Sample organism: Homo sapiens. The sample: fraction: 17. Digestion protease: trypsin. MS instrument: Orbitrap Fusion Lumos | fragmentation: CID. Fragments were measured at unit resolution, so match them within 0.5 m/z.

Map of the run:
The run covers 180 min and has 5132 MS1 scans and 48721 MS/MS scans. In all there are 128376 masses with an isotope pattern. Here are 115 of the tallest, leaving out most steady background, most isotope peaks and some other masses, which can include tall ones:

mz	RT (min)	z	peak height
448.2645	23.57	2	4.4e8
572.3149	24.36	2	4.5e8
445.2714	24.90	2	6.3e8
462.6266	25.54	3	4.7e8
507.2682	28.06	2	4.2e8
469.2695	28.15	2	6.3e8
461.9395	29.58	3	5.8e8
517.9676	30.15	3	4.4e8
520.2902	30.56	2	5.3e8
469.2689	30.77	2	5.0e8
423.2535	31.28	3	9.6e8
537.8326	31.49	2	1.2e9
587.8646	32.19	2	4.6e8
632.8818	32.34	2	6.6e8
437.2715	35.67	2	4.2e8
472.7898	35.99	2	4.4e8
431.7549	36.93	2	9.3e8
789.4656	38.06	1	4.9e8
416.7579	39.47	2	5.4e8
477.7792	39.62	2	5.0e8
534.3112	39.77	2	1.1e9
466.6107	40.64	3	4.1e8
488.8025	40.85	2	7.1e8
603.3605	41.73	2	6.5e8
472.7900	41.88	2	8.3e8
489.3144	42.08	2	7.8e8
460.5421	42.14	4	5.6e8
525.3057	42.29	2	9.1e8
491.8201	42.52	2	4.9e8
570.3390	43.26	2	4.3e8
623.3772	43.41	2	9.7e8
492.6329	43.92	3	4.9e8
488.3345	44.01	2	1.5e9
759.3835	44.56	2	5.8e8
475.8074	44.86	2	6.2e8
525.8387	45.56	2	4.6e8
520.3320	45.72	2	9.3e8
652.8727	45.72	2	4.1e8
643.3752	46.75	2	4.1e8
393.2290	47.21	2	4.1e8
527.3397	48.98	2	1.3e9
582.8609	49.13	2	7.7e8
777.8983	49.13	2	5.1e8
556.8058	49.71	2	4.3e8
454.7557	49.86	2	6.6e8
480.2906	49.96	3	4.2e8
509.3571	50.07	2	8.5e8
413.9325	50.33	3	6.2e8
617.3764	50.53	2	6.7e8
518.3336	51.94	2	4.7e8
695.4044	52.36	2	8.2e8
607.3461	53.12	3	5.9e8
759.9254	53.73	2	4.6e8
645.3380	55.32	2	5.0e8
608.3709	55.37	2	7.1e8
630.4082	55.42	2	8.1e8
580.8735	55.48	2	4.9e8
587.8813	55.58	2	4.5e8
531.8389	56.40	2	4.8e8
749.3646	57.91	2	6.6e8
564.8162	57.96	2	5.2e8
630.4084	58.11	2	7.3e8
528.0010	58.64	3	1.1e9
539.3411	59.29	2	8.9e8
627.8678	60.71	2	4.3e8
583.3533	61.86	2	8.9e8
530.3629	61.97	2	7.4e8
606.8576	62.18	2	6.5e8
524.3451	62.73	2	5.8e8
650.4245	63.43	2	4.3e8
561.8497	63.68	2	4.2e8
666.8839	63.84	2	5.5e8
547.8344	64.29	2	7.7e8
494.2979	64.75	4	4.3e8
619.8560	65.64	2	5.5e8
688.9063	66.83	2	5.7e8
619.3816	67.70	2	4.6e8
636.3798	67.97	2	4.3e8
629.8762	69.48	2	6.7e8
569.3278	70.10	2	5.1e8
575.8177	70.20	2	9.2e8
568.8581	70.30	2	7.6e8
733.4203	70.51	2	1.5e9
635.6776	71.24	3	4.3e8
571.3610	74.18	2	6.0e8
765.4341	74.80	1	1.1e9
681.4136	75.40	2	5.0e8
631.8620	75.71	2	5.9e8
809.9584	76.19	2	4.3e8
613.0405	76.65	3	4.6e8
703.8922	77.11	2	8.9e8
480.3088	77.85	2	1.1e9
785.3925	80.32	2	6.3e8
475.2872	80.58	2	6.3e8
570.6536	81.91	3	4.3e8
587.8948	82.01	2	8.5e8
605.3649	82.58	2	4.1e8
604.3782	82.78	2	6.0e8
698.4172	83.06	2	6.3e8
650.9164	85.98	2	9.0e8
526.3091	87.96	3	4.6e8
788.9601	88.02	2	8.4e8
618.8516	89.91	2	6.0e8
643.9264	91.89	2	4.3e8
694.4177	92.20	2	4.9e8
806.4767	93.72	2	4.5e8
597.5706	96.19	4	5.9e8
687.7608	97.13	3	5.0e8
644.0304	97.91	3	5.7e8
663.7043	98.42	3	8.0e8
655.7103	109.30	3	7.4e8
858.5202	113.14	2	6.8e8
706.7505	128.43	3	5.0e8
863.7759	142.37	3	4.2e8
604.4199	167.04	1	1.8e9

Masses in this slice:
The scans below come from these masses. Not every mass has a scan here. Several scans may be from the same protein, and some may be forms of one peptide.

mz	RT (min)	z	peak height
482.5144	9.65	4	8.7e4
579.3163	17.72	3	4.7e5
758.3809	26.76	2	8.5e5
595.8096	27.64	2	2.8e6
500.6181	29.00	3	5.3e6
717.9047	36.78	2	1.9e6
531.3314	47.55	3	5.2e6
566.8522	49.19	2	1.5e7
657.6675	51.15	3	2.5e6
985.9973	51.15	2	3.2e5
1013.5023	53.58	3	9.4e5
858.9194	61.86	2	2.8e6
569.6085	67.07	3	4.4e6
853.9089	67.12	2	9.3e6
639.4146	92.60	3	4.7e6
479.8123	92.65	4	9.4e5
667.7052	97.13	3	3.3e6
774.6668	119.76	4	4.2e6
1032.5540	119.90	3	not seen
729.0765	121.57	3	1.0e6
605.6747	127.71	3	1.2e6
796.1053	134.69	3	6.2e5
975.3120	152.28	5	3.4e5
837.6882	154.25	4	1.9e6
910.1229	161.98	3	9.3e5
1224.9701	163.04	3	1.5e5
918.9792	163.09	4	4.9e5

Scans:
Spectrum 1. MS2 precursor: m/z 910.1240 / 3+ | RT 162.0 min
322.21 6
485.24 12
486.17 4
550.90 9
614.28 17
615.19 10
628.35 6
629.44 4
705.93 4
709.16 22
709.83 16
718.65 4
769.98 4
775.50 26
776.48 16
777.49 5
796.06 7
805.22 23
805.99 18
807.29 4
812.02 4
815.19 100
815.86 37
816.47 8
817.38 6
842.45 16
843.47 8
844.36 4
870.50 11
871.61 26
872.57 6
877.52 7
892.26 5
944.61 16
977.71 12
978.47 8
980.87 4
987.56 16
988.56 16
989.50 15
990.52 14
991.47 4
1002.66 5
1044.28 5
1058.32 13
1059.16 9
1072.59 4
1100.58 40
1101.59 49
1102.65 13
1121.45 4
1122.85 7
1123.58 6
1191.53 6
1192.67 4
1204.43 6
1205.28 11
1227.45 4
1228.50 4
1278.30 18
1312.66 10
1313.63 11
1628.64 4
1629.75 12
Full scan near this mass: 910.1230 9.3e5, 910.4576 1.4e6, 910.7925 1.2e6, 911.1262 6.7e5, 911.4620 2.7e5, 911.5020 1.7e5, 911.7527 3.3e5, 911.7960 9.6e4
Proposed sequence: [TMT6plex]-LAVDFPDLPDPQAMFDIEYFR
Confidence: 0.99
Assignments: y2 (322.21) | y3 (485.24) | y3 M+1 (486.17) | b8(2+) (550.90) | y4 (614.28) | b4 (628.35) | y11(2+) (709.16) | b5 (775.50) | b5 M+1 (776.48) | b13-18(2+) (796.06) | b13(2+) (805.22) | y13(2+) (815.19) | y6 (842.45) | y6 M+1 (843.47) | b14(2+) (870.50) | y14(2+) (871.61) | b6 (872.57) | y16(2+) (977.71) | b7 (987.56) | y7 (989.50) | b17(2+) (1058.32) | b8 (1100.58) | b18(2+) (1122.85) | y9 (1191.53) | y9 M+1 (1192.67) | b10 (1312.66) | y13 (1628.64)

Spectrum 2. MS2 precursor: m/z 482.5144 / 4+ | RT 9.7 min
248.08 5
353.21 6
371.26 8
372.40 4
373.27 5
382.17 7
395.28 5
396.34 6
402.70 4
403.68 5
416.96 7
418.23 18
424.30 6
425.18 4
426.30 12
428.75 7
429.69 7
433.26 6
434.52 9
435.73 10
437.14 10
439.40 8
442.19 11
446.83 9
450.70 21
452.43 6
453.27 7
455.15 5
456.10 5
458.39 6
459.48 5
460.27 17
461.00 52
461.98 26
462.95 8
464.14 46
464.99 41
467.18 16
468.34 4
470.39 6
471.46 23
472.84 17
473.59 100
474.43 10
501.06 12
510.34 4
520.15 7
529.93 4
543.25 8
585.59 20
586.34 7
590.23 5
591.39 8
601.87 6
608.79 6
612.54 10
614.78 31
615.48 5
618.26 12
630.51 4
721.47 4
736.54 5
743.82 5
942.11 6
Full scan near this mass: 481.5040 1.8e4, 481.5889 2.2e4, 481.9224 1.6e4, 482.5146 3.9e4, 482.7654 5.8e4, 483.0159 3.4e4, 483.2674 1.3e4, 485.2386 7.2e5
Proposed sequence: no peptide assigned

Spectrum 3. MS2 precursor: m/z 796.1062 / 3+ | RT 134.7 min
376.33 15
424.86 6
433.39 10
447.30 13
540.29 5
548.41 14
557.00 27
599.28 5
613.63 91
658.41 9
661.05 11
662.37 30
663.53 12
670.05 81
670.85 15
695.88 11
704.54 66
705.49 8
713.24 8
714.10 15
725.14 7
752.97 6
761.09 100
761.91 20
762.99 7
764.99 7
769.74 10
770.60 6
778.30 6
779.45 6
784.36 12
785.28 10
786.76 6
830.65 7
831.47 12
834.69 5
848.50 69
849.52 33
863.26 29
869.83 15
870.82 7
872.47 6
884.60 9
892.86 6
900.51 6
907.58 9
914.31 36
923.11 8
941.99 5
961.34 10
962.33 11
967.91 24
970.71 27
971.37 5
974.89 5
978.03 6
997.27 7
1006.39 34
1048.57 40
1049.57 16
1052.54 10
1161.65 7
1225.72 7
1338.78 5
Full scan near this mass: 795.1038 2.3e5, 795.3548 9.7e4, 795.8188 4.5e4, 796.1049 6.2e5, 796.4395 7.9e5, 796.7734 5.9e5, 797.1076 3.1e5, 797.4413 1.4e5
Proposed sequence: [TMT6plex]-VTIDPENNLISIWNN[Deamidated]GK[TMT6plex]
Confidence: 0.95
Assignments: y1 (376.33) | y5(2+) (424.86) | y2 (433.39) | y3 (548.41) | b8(2+) (557.00) | b9(2+) (613.63) | b4 (658.41) | b10-18(2+) (661.05) | y4 (662.37) | y4 M+1 (663.53) | b10(2+) (670.05) | b11-18(2+) (704.54) | b12-18(2+) (761.09) | y5-17 (831.47) | y5 (848.50) | y5 M+1 (849.52) | b13(2+) (863.26) | b6 (884.60) | b16(2+) (1006.39) | y7 (1048.57) | y7 M+1 (1049.57) | y8 (1161.65) | b9 (1225.72) | b10 (1338.78)

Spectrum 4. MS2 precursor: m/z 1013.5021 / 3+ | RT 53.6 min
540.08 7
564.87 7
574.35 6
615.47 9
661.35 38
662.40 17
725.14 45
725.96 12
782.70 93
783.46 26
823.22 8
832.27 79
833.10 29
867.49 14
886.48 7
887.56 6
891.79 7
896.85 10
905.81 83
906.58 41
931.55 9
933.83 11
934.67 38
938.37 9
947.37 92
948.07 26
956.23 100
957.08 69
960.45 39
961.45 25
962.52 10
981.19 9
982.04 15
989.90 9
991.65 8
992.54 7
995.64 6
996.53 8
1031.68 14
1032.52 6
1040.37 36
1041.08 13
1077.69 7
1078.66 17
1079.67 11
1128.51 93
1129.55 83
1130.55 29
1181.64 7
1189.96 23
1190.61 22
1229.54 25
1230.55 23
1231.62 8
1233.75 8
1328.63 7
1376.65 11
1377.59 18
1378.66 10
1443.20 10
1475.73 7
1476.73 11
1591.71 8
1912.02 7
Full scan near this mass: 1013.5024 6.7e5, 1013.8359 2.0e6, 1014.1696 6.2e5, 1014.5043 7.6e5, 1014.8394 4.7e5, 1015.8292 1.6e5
Proposed sequence: [TMT6plex]-SK[TMT6plex]ETSSPGTDDVFTPAPSDSPSSQR
Confidence: 0.90
Assignments: b6(2+) (540.08) | y11(2+) (564.87) | y5 (574.35) | y12(2+) (615.47) | y6 (661.35) | y6 M+1 (662.40) | b10(2+) (725.14) | b11(2+) (782.70) | b12-18(2+) (823.22) | b12(2+) (832.27) | b4-18 (886.48) | b13(2+) (905.81) | b14(2+) (956.23) | y9 (960.45) | y9 M+1 (961.45) | y19(2+) (981.19) | b5 (991.65) | b15-18(2+) (995.64) | b16(2+) (1040.37) | b6 (1078.66) | b6 M+1 (1079.67) | y11 (1128.51) | y11 M+1 (1129.55) | b19(2+) (1189.96) | y12 (1229.54) | y12 M+1 (1230.55) | y13 (1376.65) | y14 (1475.73)

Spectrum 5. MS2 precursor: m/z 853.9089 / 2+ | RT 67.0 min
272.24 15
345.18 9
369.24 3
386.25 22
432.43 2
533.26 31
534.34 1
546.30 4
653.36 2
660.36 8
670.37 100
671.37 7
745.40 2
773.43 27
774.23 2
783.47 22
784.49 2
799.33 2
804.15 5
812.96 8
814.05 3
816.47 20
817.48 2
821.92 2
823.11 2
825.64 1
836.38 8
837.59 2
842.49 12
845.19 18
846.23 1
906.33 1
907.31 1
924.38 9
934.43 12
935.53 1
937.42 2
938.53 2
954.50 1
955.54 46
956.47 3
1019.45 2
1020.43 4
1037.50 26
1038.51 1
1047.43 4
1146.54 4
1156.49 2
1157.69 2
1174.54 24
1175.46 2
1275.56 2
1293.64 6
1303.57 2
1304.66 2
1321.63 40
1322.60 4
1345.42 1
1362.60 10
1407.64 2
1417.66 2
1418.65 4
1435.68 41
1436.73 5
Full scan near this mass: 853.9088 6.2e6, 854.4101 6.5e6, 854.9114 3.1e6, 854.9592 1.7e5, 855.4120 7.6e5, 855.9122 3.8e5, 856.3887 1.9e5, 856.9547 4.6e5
Proposed sequence: [TMT6plex]-DSNNLC[Trioxidation]LHFNPR
Confidence: 0.90
Assignments: y2 (272.24) | b1 (345.18) | y3-17 (369.24) | y3 (386.25) | y4 (533.26) | y4 M+1 (534.34) | b3 (546.30) | y5-17 (653.36) | b4 (660.36) | y5 (670.37) | y5 M+1 (671.37) | a5 (745.40) | b5 (773.43) | b5 M+1 (774.23) | y6 (783.47) | y6 M+1 (784.49) | precursor-18(2+) (845.19) | b6 (924.38) | y7 (934.43) | y7 M+1 (935.53) | b7-18 (1019.45) | b7-17 (1020.43) | b7 (1037.50) | b7 M+1 (1038.51) | y8 (1047.43) | a8 (1146.54) | b8 (1174.54) | b8 M+1 (1175.46) | a9 (1293.64) | b9-18 (1303.57) | b9-17 (1304.66) | b9 (1321.63) | b9 M+1 (1322.60) | y11 (1362.60) | b10-18 (1417.66) | b10-17 (1418.65) | b10 (1435.68) | b10 M+1 (1436.73)

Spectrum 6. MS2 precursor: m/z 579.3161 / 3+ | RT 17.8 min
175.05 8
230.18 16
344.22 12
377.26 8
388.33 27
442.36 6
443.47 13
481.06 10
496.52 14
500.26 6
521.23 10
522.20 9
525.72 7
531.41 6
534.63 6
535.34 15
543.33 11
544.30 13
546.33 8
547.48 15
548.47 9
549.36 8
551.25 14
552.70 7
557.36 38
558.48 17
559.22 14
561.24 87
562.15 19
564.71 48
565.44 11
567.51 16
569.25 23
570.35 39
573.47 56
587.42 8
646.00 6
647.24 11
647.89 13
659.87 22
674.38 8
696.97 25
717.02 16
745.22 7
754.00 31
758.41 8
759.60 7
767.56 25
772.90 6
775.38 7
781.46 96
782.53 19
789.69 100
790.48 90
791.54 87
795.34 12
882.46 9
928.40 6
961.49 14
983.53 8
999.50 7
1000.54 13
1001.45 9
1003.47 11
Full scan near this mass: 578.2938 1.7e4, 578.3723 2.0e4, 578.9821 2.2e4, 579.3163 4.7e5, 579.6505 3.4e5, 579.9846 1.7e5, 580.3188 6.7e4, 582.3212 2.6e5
Proposed sequence: [TMT6plex]-NVGSSTGEK[TMT6plex]NER
Confidence: 0.99
Assignments: y1 (175.05) | b1 (344.22) | b6(2+) or y4(2+) (388.33) | b2 (443.47) | b8(2+) or y6(2+) (481.06) | b3 (500.26) | b4-18 (569.25) | b4-17 (570.35) | precursor-18(3+) (573.47) | b4 (587.42) | y10(2+) (647.24) | b9(2+) (659.87) | b5 (674.38) | y11(2+) (696.97) | b10(2+) (717.02) | b11(2+) (781.46) | y6 or b8 (961.49)

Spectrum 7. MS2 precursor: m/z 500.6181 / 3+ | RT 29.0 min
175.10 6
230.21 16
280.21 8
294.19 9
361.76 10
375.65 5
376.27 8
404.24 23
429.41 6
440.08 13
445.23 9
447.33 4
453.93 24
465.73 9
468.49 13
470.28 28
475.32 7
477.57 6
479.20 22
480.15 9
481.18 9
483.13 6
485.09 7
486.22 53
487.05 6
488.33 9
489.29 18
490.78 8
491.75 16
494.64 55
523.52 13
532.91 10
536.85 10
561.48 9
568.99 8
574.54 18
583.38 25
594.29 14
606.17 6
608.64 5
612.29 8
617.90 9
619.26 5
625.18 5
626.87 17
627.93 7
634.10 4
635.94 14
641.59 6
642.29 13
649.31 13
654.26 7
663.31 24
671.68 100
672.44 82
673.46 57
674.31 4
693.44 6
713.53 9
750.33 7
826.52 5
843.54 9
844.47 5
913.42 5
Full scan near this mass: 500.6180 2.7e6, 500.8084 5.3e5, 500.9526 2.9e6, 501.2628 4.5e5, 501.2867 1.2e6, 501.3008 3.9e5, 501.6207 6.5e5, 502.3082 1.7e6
Proposed sequence: [TMT6plex]-K[TMT6plex]YGVASTC[Carbamidomethyl]R
Confidence: 0.99
Assignments: y1 (175.10) | b1(2+) (294.19) | b3(2+) (404.24) | b4(2+) (453.93) | b5(2+) (489.29) | precursor-18(3+) (494.64) | b6(2+) (532.91) | b7-18(2+) (574.54) | b7(2+) (583.38) | y5 (594.29) | b8(2+) (663.31) | y6 (693.44) | y7 (750.33) | y8 (913.42)

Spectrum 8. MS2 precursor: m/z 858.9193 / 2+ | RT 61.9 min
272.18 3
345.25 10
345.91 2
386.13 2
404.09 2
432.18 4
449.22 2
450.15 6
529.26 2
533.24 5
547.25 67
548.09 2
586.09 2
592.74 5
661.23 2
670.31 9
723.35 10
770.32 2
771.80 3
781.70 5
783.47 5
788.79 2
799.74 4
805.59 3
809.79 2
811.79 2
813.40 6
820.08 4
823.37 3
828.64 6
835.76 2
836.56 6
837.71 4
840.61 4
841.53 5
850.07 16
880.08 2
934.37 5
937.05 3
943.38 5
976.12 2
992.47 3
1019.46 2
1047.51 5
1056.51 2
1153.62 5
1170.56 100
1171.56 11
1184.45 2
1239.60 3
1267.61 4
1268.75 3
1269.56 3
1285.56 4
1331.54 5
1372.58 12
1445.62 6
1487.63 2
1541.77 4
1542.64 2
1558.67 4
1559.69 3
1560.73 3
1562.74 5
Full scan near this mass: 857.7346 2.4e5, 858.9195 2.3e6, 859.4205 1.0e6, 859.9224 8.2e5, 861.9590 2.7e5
Against scan 5, the neutral mass is about 10.02 Da heavier. The peaks in common include scan 5's b1, y2, y3, y4, y5 and y6. Moved by the same mass: that scan's b6 to 934.37, b7 to 1047.51, b8 to 1184.45, b9 to 1331.54, b10 to 1445.62.
Proposed sequence: [TMT6plex]-DSN[Deamidated]NLC[Carbamidomethyl]LHFNPR
Confidence: 0.99
Assignments: y2 (272.18) | b1 (345.25) | y3 (386.13) | b2 (432.18) | b3-18 (529.26) | y4 (533.24) | b3 (547.25) | b3 M+1 (548.09) | b4 (661.23) | y5 (670.31) | b10(2+) (723.35) | y6 (783.47) | precursor-18(2+) (850.07) | b6 (934.37) | y7 (943.38) | a7 (1019.46) | b7 (1047.51) | y8 (1056.51) | y9-17 (1153.62) | y9 (1170.56) | y9 M+1 (1171.56) | b8 (1184.45) | y10-18 (1267.61) | y10-18 M+1 (1268.75) | y10 (1285.56) | b9 (1331.54) | y11 (1372.58) | b10 (1445.62)

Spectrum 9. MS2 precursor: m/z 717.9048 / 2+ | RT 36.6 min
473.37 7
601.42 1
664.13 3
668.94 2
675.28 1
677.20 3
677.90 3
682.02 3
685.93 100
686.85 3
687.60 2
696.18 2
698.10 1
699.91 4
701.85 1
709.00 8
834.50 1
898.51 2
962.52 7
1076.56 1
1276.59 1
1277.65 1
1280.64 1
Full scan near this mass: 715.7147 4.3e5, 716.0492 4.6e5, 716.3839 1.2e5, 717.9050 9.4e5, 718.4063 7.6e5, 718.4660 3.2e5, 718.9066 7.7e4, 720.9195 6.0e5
Proposed sequence: [TMT6plex]-ENM[Oxidation]TLQPK[TMT6plex]
Confidence: 0.60
Next best: [TMT6plex]-ENDVFQPK[TMT6plex] (confidence 0.10)
Another sequence also explains some of the peaks.
Assignments (first sequence): y3 (601.42) | precursor-18(2+) (709.00) | b5 (834.50)

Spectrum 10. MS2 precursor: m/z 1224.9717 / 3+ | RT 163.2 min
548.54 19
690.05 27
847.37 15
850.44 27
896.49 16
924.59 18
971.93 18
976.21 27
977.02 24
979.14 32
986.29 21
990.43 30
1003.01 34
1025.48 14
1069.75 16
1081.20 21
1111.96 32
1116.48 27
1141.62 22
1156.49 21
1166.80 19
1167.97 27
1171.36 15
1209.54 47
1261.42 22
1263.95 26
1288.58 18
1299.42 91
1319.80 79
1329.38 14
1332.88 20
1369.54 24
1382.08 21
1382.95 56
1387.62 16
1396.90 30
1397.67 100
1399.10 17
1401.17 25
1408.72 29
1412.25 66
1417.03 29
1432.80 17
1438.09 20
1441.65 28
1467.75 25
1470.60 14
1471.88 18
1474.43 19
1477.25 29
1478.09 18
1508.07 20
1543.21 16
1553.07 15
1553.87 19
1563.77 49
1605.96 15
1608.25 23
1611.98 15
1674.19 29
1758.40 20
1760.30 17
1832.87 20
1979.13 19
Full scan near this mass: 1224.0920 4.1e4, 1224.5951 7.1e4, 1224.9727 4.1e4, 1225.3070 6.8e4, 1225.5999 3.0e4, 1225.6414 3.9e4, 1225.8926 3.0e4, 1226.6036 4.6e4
Proposed sequence: [Acetyl]-AAAAPNAGGSAPETAGSAEAPLQYSLLLQYLVGDK[TMT6plex]
Confidence: 0.60
Assignments: y3 (548.54) | b21(2+) (896.49) | y15(2+) (990.43) | y17-18(2+) (1081.20) | y24(2+) (1396.90) | b32(2+) (1563.77) | y31(2+) (1674.19) | y15 (1979.13)

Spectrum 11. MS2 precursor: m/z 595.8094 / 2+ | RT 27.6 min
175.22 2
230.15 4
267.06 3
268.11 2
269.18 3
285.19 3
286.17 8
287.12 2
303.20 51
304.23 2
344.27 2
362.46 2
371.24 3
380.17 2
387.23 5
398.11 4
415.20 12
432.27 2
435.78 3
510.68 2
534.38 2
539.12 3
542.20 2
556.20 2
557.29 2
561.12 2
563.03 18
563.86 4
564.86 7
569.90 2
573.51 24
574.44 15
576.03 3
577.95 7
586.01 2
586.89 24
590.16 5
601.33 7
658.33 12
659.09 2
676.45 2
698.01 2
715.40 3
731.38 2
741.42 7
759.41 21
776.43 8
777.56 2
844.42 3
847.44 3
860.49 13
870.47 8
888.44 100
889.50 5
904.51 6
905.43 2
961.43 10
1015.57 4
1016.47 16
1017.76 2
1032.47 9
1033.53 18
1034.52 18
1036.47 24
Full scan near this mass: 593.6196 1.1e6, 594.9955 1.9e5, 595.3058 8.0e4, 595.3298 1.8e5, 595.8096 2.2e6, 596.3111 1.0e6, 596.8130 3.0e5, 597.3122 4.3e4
Proposed sequence: [TMT6plex]-GGAWGTEQR
Confidence: 0.99
Assignments: y2-18 (285.19) | y2-17 (286.17) | y2 (303.20) | a3 (387.23) | b3 (415.20) | y3 (432.27) | precursor-18(2+) (586.89) | b4 (601.33) | b5 (658.33) | a6 (731.38) | b6-18 (741.42) | b6 (759.41) | y6 (776.43) | y6 M+1 (777.56) | y7 (847.44) | a7 (860.49) | b7-18 (870.47) | b7 (888.44) | b7 M+1 (889.50) | y8 (904.51) | y8 M+1 (905.43) | b8 (1016.47)

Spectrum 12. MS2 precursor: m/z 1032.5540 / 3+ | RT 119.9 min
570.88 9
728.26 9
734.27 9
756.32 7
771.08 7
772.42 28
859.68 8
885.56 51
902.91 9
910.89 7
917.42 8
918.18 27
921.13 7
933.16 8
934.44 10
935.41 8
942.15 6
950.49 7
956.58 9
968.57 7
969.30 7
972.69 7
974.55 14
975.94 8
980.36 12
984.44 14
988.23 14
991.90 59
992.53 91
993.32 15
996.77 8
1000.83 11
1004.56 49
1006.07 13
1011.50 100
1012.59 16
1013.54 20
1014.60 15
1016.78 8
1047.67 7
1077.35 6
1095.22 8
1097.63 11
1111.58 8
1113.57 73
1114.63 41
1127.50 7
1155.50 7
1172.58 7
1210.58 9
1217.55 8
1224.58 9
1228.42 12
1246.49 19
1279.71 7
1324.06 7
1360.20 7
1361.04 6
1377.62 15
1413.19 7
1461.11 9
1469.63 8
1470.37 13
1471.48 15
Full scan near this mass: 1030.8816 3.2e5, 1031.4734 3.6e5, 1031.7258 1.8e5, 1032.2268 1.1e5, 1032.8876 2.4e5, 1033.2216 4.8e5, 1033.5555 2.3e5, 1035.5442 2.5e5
Proposed sequence: [TMT6plex]-LYVELHRGEELGGGQDPVQLLSGFPR
Confidence: 0.99
Assignments: b7(2+) (570.88) | b10(2+) (728.26) | b4 (734.27) | y17(2+) (885.56) | y8 (917.42) | b15(2+) (934.44) | y19-18(2+) (969.30) | b25(3+) (974.55) | b6 (984.44) | b16(2+) (991.90) | y10 (1113.57) | y10 M+1 (1114.63) | y22-18(2+) (1172.58) | b20(2+) or y11-18 (1210.58) | y11 (1228.42) | y23(2+) (1246.49) | y25(2+) (1377.62) | b25(2+) (1461.11)

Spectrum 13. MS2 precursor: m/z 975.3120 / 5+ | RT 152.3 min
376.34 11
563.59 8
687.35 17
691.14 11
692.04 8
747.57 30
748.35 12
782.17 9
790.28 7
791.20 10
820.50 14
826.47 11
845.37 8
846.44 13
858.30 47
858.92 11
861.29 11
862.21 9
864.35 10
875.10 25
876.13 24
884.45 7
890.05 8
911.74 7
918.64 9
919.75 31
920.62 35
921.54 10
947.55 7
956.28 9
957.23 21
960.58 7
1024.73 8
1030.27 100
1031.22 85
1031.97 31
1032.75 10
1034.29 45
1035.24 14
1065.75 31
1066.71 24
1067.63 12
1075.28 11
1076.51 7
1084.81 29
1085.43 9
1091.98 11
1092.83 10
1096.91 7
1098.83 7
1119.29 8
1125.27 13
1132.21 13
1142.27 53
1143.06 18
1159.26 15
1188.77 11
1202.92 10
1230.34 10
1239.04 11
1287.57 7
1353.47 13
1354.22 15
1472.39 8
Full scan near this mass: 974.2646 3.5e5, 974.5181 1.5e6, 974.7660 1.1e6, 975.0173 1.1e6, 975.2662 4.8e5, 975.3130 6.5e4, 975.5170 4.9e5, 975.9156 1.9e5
Proposed sequence: [TMT6plex]-IGSDPLAY[Phospho]EPK[TMT6plex]EDLPVITIDPASPQSPESVDLVNEELK[TMT6plex]
Confidence: 0.60
Next best: [TMT6plex]-IGS[Phospho]DPLAYEPK[TMT6plex]EDLPVITIDPASPQSPESVDLVNEELK[TMT6plex] (confidence 0.20)
The peaks do not settle the modification site.
Assignments (first sequence): y1 (376.34) | y4 (747.57) | y5 (861.29) | b12(2+) (919.75) | y15(2+) (957.23) | y6 (960.58) | b14(2+) (1034.29) | y18(2+) (1084.81) | b16(2+) (1132.21) | y19(2+) (1142.27) | y8 or b17(2+) (1188.77) | y9 (1287.57) | b20(2+) (1353.47)

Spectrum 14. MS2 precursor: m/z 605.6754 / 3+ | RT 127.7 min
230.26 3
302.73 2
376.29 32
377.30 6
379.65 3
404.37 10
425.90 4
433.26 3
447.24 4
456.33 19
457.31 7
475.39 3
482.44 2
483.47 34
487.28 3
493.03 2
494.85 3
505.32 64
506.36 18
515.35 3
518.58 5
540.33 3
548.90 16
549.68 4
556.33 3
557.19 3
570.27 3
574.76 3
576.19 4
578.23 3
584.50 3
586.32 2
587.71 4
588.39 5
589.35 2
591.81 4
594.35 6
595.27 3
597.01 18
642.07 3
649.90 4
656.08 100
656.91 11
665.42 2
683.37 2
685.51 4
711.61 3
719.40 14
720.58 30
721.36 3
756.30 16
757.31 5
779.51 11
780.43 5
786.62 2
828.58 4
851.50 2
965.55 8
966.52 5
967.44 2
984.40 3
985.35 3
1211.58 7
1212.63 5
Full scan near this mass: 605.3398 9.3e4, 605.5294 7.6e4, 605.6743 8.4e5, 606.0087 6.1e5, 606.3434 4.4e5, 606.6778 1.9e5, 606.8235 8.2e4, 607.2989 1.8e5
Proposed sequence: [TMT6plex]-LLPPEWMDVEK[TMT6plex]
Confidence: 0.99
Assignments: y3(2+) (302.73) | y1 (376.29) | y1 M+1 (377.30) | y5(2+) (425.90) | b2 (456.33) | b2 M+1 (457.31) | b6(2+) (483.47) | y2-18 (487.28) | y2 (505.32) | y2 M+1 (506.36) | b7(2+) (548.90) | y3-18 (586.32) | b9(2+) (656.08) | y4 (719.40) | b10(2+) (720.58) | b5 (779.51) | b5 M+1 (780.43) | b6 (965.55) | b6 M+1 (966.52) | b8 (1211.58) | b8 M+1 (1212.63)

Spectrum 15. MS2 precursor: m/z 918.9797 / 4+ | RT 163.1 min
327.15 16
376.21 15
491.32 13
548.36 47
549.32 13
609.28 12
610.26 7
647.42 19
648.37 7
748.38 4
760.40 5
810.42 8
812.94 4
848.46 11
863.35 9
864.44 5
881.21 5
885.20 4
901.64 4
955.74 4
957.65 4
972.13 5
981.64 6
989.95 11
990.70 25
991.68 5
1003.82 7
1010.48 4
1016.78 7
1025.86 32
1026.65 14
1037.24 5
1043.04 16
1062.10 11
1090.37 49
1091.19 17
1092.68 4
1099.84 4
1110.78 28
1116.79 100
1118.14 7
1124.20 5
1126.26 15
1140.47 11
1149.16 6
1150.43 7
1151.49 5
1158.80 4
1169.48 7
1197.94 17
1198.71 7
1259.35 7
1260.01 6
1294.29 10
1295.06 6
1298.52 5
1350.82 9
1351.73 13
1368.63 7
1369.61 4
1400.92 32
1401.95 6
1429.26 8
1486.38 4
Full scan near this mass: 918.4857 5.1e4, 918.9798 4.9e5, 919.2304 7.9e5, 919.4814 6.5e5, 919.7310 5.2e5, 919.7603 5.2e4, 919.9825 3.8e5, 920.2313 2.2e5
Proposed sequence: [Acetyl]-AAAAPNAGGSAPETAGSAEAPLQYSLLLQYLVGDK[TMT6plex]
Confidence: 0.90
Assignments: b4 (327.15) | y1 (376.21) | y2 (491.32) | y3 (548.36) | y3 M+1 (549.32) | b7 (609.28) | y4 (647.42) | y5 (760.40) | b10 (810.42) | b11-18 (863.35) | y13(2+) (885.20) | y15(2+) (989.95) | y16(2+) (1025.86) | y17(2+) (1090.37) | y18-18(2+) (1116.79) | y20(2+) (1197.94)

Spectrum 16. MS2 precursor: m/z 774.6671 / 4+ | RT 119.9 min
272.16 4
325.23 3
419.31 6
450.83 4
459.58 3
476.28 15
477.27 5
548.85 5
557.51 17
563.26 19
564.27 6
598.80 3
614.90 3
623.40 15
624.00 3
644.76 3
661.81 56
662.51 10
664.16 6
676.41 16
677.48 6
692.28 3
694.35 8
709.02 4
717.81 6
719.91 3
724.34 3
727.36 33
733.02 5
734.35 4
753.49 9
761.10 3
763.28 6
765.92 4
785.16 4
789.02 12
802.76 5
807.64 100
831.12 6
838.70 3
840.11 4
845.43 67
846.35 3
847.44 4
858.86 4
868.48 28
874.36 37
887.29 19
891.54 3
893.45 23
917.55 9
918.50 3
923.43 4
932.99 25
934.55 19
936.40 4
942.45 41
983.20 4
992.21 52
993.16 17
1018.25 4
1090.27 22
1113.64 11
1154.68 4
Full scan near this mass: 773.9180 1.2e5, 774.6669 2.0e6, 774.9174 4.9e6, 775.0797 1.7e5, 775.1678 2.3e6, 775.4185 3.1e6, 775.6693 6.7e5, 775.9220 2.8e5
The same neutral mass as scan 12, at another charge and at about the same time. The peaks in common include scan 12's b4, b15(2+), b16(2+), y8 and y10.
Proposed sequence: [TMT6plex]-LYVELHRGEELGGGQDPVQLLSGFPR
Confidence: 0.99
Assignments: y2 (272.16) | y3 (419.31) | y4 (476.28) | y4 M+1 (477.27) | y10(2+) (557.51) | y5 (563.26) | y5 M+1 (564.27) | y11(2+) (614.90) | b15(3+) (623.40) | b16(3+) (661.81) | y6 (676.41) | y6 M+1 (677.48) | b17(3+) (694.35) | b4 (734.35) | b20(3+) (807.64) | b21(3+) (845.43) | b5 (847.44) | b22(3+) (874.36) | b23(3+) (893.45) | y8 (917.55) | y8 M+1 (918.50) | b15(2+) (934.55) | b24(3+) (942.45) | b16(2+) (992.21) | b18(2+) (1090.27) | y10 (1113.64)

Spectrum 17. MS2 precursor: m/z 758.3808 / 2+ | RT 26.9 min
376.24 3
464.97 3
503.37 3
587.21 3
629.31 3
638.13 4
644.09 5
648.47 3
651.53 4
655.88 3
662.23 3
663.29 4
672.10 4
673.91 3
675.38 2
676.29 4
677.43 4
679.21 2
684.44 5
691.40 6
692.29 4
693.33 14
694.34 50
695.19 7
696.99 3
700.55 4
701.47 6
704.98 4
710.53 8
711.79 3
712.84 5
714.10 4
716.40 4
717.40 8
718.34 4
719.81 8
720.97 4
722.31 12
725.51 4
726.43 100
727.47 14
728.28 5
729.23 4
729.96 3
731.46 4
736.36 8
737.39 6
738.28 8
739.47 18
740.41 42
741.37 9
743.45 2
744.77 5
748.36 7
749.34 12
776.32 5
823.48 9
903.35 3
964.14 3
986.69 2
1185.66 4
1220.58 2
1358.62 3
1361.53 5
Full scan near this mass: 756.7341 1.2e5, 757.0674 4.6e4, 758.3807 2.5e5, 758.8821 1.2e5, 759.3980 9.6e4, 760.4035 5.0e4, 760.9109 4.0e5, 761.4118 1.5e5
Proposed sequence: [TMT6plex]-TSC[Carbamidomethyl]DQSTMK[TMT6plex]
Confidence: 0.90
Assignments: y1 (376.24) | b4-18 (675.38) | y4-18 (677.43) | b4 (693.33) | precursor-18(2+) (749.34) | y5 (823.48) | y8 (1185.66)

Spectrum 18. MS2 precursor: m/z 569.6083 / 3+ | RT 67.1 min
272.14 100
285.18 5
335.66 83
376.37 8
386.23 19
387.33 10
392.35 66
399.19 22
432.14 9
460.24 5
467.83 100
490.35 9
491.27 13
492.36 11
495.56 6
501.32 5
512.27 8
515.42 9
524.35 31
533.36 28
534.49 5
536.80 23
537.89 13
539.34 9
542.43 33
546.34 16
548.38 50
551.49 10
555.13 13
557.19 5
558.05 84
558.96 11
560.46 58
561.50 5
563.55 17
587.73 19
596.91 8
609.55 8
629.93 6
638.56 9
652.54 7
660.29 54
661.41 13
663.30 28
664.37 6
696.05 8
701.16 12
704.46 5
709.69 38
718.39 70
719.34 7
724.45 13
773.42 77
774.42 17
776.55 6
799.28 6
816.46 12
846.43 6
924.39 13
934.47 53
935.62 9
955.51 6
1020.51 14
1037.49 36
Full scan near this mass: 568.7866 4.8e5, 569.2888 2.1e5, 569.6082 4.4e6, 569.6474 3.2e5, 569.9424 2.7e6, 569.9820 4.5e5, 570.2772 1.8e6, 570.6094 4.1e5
The same neutral mass as scan 5, at another charge and at about the same time. The peaks in common include that scan's b4, b5, b6, b7, y2, y3, y4 and y7.
Proposed sequence: [TMT6plex]-DSNNLC[Trioxidation]LHFNPR
Confidence: 0.90
Assignments: y2 (272.14) | y5(2+) (335.66) | y3 (386.23) | y6(2+) (392.35) | b2 (432.14) | y7(2+) (467.83) | y8(2+) (524.35) | y4 (533.36) | y4 M+1 (534.49) | b3 (546.34) | b8(2+) (587.73) | y10(2+) (638.56) | b4 (660.29) | b10(2+) (718.39) | b5 (773.42) | b5 M+1 (774.42) | b6 (924.39) | y7 (934.47) | y7 M+1 (935.62) | b7-17 (1020.51) | b7 (1037.49)

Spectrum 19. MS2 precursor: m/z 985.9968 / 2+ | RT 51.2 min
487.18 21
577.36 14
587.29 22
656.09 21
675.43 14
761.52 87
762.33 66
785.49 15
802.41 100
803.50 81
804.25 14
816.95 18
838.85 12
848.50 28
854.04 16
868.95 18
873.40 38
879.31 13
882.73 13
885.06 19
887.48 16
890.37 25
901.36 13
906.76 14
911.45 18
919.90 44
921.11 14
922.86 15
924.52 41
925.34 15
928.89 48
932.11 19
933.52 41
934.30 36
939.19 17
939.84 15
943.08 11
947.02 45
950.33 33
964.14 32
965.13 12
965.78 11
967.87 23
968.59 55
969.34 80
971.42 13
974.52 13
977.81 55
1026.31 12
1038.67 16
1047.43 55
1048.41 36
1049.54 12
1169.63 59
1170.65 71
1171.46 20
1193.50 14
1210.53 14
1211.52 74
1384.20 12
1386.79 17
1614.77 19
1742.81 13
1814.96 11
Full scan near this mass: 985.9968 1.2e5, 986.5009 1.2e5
Proposed sequence: [TMT6plex]-QEVTDMNYPSNK[TMT6plex]S
Confidence: 0.99
Assignments: b2 (487.18) | y3 (577.36) | y5 (761.52) | b5-17 (785.49) | b5 (802.41) | y6 (924.52) | y6 M+1 (925.34) | b6 (933.52) | y7 (1038.67) | b7 (1047.43) | b7 M+1 (1048.41) | y8 (1169.63) | b8-17 (1193.50) | b8 (1210.53)

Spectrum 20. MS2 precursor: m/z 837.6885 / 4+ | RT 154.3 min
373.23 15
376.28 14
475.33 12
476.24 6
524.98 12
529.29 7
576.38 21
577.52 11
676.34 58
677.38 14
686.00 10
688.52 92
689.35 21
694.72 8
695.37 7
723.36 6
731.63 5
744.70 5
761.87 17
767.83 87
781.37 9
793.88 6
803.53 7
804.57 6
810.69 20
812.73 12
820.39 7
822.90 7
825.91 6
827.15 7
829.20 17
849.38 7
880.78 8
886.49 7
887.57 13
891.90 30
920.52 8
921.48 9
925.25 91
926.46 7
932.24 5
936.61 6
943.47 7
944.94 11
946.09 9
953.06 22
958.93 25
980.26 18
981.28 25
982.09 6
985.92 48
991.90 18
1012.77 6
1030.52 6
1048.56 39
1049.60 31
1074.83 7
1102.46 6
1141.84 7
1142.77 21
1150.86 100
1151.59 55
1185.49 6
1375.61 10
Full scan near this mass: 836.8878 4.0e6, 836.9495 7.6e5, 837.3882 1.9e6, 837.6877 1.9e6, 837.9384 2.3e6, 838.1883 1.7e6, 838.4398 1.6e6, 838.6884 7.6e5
Proposed sequence: [TMT6plex]-EAVFPFQPGSVAEVC[Carbamidomethyl]ITFDQANLTVK[TMT6plex] with a sodium ion in place of a proton (+21.982 Da); the site is not settled
Confidence: 0.90
Assignments: y1 (376.28) | y2 (475.33) | b7(2+) (524.98) | b3 (529.29) | y3 (576.38) | y3 M+1 (577.52) | b4 (676.34) | b4 M+1 (677.38) | y5 (803.53) | b6 (920.52) | y14(2+) (944.94) | b16(2+) (981.28) | b7 (1048.56) | b7 M+1 (1049.60) | y19(2+) (1150.86)

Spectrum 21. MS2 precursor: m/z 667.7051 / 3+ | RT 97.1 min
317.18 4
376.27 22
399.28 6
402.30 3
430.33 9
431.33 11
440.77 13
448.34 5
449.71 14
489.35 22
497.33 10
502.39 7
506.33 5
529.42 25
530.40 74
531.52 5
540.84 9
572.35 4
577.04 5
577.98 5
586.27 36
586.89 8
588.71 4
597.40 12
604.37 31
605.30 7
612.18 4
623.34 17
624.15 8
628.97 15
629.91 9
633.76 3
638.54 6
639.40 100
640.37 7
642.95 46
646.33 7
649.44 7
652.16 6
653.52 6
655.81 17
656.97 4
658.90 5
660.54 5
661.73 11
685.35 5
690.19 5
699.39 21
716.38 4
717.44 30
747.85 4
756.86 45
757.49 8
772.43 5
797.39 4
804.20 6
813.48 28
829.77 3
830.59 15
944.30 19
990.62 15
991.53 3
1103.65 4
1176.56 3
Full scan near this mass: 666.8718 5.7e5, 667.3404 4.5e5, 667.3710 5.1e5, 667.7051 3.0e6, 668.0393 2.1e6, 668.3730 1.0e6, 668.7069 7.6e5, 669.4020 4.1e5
Proposed sequence: [TMT6plex]-QNGMHTLC[Carbamidomethyl]LLDIK[TMT6plex]
Confidence: 0.99
Assignments: y1 (376.27) | b5(2+) (399.28) | b6-18(2+) (440.77) | b6(2+) (449.71) | y2 (489.35) | b7-18(2+) (497.33) | b7(2+) (506.33) | b3 (529.42) | b8(2+) (586.27) | y3 (604.37) | y3 M+1 (605.30) | b9(2+) (642.95) | precursor-18(3+) (661.73) | b10(2+) (699.39) | y4 (717.44) | b11(2+) (756.86) | b5 (797.39) | y5 (830.59) | y6 (990.62) | y6 M+1 (991.53) | y7 (1103.65)

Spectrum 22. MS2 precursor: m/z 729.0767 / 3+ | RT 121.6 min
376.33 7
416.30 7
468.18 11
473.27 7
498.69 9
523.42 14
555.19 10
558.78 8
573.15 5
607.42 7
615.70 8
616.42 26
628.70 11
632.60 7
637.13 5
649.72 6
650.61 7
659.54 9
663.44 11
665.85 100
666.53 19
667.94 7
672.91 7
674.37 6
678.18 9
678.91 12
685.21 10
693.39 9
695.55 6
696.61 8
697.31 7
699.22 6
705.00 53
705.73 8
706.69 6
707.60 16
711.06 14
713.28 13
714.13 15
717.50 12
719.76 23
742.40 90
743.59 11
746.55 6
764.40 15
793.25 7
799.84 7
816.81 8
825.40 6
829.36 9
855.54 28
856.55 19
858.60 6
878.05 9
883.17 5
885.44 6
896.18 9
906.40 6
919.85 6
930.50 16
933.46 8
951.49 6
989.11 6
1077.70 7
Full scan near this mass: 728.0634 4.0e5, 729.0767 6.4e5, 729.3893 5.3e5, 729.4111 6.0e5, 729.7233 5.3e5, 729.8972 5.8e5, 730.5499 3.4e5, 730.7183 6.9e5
Proposed sequence: [TMT6plex]-NFTATPALADVLPQTLQR
Confidence: 0.90
Assignments: y3 (416.30) | b2-18 (473.27) | b9(2+) (558.78) | b10(2+) (616.42) | b4 (663.44) | b11(2+) (665.85) | y6 (742.40) | y6 M+1 (743.59) | b5 (764.40) | y7 (855.54) | y7 M+1 (856.55)

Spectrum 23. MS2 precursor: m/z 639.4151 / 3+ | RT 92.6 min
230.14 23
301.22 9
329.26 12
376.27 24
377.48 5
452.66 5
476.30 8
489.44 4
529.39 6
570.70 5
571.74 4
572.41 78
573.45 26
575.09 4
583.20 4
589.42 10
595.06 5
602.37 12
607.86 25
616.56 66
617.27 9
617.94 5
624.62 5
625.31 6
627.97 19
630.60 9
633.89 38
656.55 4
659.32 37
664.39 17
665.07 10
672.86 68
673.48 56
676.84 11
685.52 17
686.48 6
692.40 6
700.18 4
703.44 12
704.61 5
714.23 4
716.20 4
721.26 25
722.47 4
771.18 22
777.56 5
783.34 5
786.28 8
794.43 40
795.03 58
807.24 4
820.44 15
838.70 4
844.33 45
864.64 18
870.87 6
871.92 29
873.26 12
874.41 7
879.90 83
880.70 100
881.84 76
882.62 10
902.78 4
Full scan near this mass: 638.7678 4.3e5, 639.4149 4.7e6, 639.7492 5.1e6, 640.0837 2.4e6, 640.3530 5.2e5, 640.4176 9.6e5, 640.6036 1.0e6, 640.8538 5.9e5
Proposed sequence: [TMT6plex]-VFLNGNK[TMT6plex]LPVK[TMT6plex]
Confidence: 0.99
Assignments: a1 (301.22) | b1 (329.26) | y1 (376.27) | b2 (476.30) | y3 (572.41) | y3 M+1 (573.45) | b3 (589.42) | b7(2+) (616.56) | b8(2+) (672.86) | y4 (685.52) | b4 (703.44) | b4 M+1 (704.61) | y9(2+) or b9(2+) (721.26) | b10(2+) (771.18) | y10(2+) (794.43)

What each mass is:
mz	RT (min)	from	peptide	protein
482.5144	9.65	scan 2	not assigned	-
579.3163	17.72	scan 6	[TMT6plex]-NVGSSTGEK[TMT6plex]NER	SIRT1
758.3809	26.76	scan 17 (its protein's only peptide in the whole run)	[TMT6plex]-TSC[Carbamidomethyl]DQSTMK[TMT6plex]	DIPK1A (rests on one peptide)
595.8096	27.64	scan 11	[TMT6plex]-GGAWGTEQR	LGALS1
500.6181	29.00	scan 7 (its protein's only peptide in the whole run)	[TMT6plex]-K[TMT6plex]YGVASTC[Carbamidomethyl]R	CENPB (rests on one peptide)
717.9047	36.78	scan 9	[TMT6plex]-ENM[Oxidation]TLQPK[TMT6plex] (uncertain)	TOP2A (or a close relative), if the peptide is right
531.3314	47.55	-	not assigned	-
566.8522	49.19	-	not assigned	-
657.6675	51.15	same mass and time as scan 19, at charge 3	[TMT6plex]-QEVTDMNYPSNK[TMT6plex]S	SIRT1
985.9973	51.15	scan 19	[TMT6plex]-QEVTDMNYPSNK[TMT6plex]S	SIRT1
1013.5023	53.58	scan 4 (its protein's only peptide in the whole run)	[TMT6plex]-SK[TMT6plex]ETSSPGTDDVFTPAPSDSPSSQR	SLC9A1 (rests on one peptide)
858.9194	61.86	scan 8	[TMT6plex]-DSN[Deamidated]NLC[Carbamidomethyl]LHFNPR	LGALS1
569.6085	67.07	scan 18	[TMT6plex]-DSNNLC[Trioxidation]LHFNPR	LGALS1
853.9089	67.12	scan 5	[TMT6plex]-DSNNLC[Trioxidation]LHFNPR	LGALS1
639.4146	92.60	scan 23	[TMT6plex]-VFLNGNK[TMT6plex]LPVK[TMT6plex]	TOP2A
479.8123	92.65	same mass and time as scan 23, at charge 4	[TMT6plex]-VFLNGNK[TMT6plex]LPVK[TMT6plex]	TOP2A
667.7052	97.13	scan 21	[TMT6plex]-QNGMHTLC[Carbamidomethyl]LLDIK[TMT6plex]	DPH5
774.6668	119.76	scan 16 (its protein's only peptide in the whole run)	[TMT6plex]-LYVELHRGEELGGGQDPVQLLSGFPR	UBXN1 (rests on one peptide)
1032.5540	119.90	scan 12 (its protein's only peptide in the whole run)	[TMT6plex]-LYVELHRGEELGGGQDPVQLLSGFPR	UBXN1 (rests on one peptide)
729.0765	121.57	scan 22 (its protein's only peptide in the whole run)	[TMT6plex]-NFTATPALADVLPQTLQR	SMYD4 (rests on one peptide)
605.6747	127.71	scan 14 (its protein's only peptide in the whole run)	[TMT6plex]-LLPPEWMDVEK[TMT6plex]	GINS2 (rests on one peptide)
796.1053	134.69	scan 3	[TMT6plex]-VTIDPENNLISIWNN[Deamidated]GK[TMT6plex]	TOP2A
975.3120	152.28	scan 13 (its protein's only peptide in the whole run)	[TMT6plex]-IGSDPLAY[Phospho]EPK[TMT6plex]EDLPVITIDPASPQSPESVDLVNEELK[TMT6plex] (uncertain)	SLC9A1, if the peptide is right (rests on one peptide)
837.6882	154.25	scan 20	[TMT6plex]-EAVFPFQPGSVAEVC[Carbamidomethyl]ITFDQANLTVK[TMT6plex] + a sodium ion in place of a proton (+21.982 Da) (site open)	LGALS1
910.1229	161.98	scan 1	[TMT6plex]-LAVDFPDLPDPQAMFDIEYFR	SIRT1
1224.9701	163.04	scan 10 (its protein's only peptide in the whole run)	[Acetyl]-AAAAPNAGGSAPETAGSAEAPLQYSLLLQYLVGDK[TMT6plex] (uncertain)	TIMM22, if the peptide is right (rests on one peptide)
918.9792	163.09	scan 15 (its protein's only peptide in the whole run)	[Acetyl]-AAAAPNAGGSAPETAGSAEAPLQYSLLLQYLVGDK[TMT6plex]	TIMM22 (rests on one peptide)

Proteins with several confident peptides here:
- Scans 1, 6 and 19: 3 peptides of NAD-dependent protein deacetylase sirtuin-1 (SIRT1, Q96EB6). These scans cover residues 283-303, 602-613 and 735-747 of its 747 residues.
- Scans 3 and 23: 2 peptides of DNA topoisomerase 2-alpha (TOP2A, P11388). These scans cover residues 107-123 and 255-265 of its 1531 residues. Scan 9 may belong here too.
- Scans 5, 8, 11, 18 and 20: 3 peptides of Galectin-1 (LGALS1, P09382). These scans cover residues 38-49 and 66-100 of its 135 residues.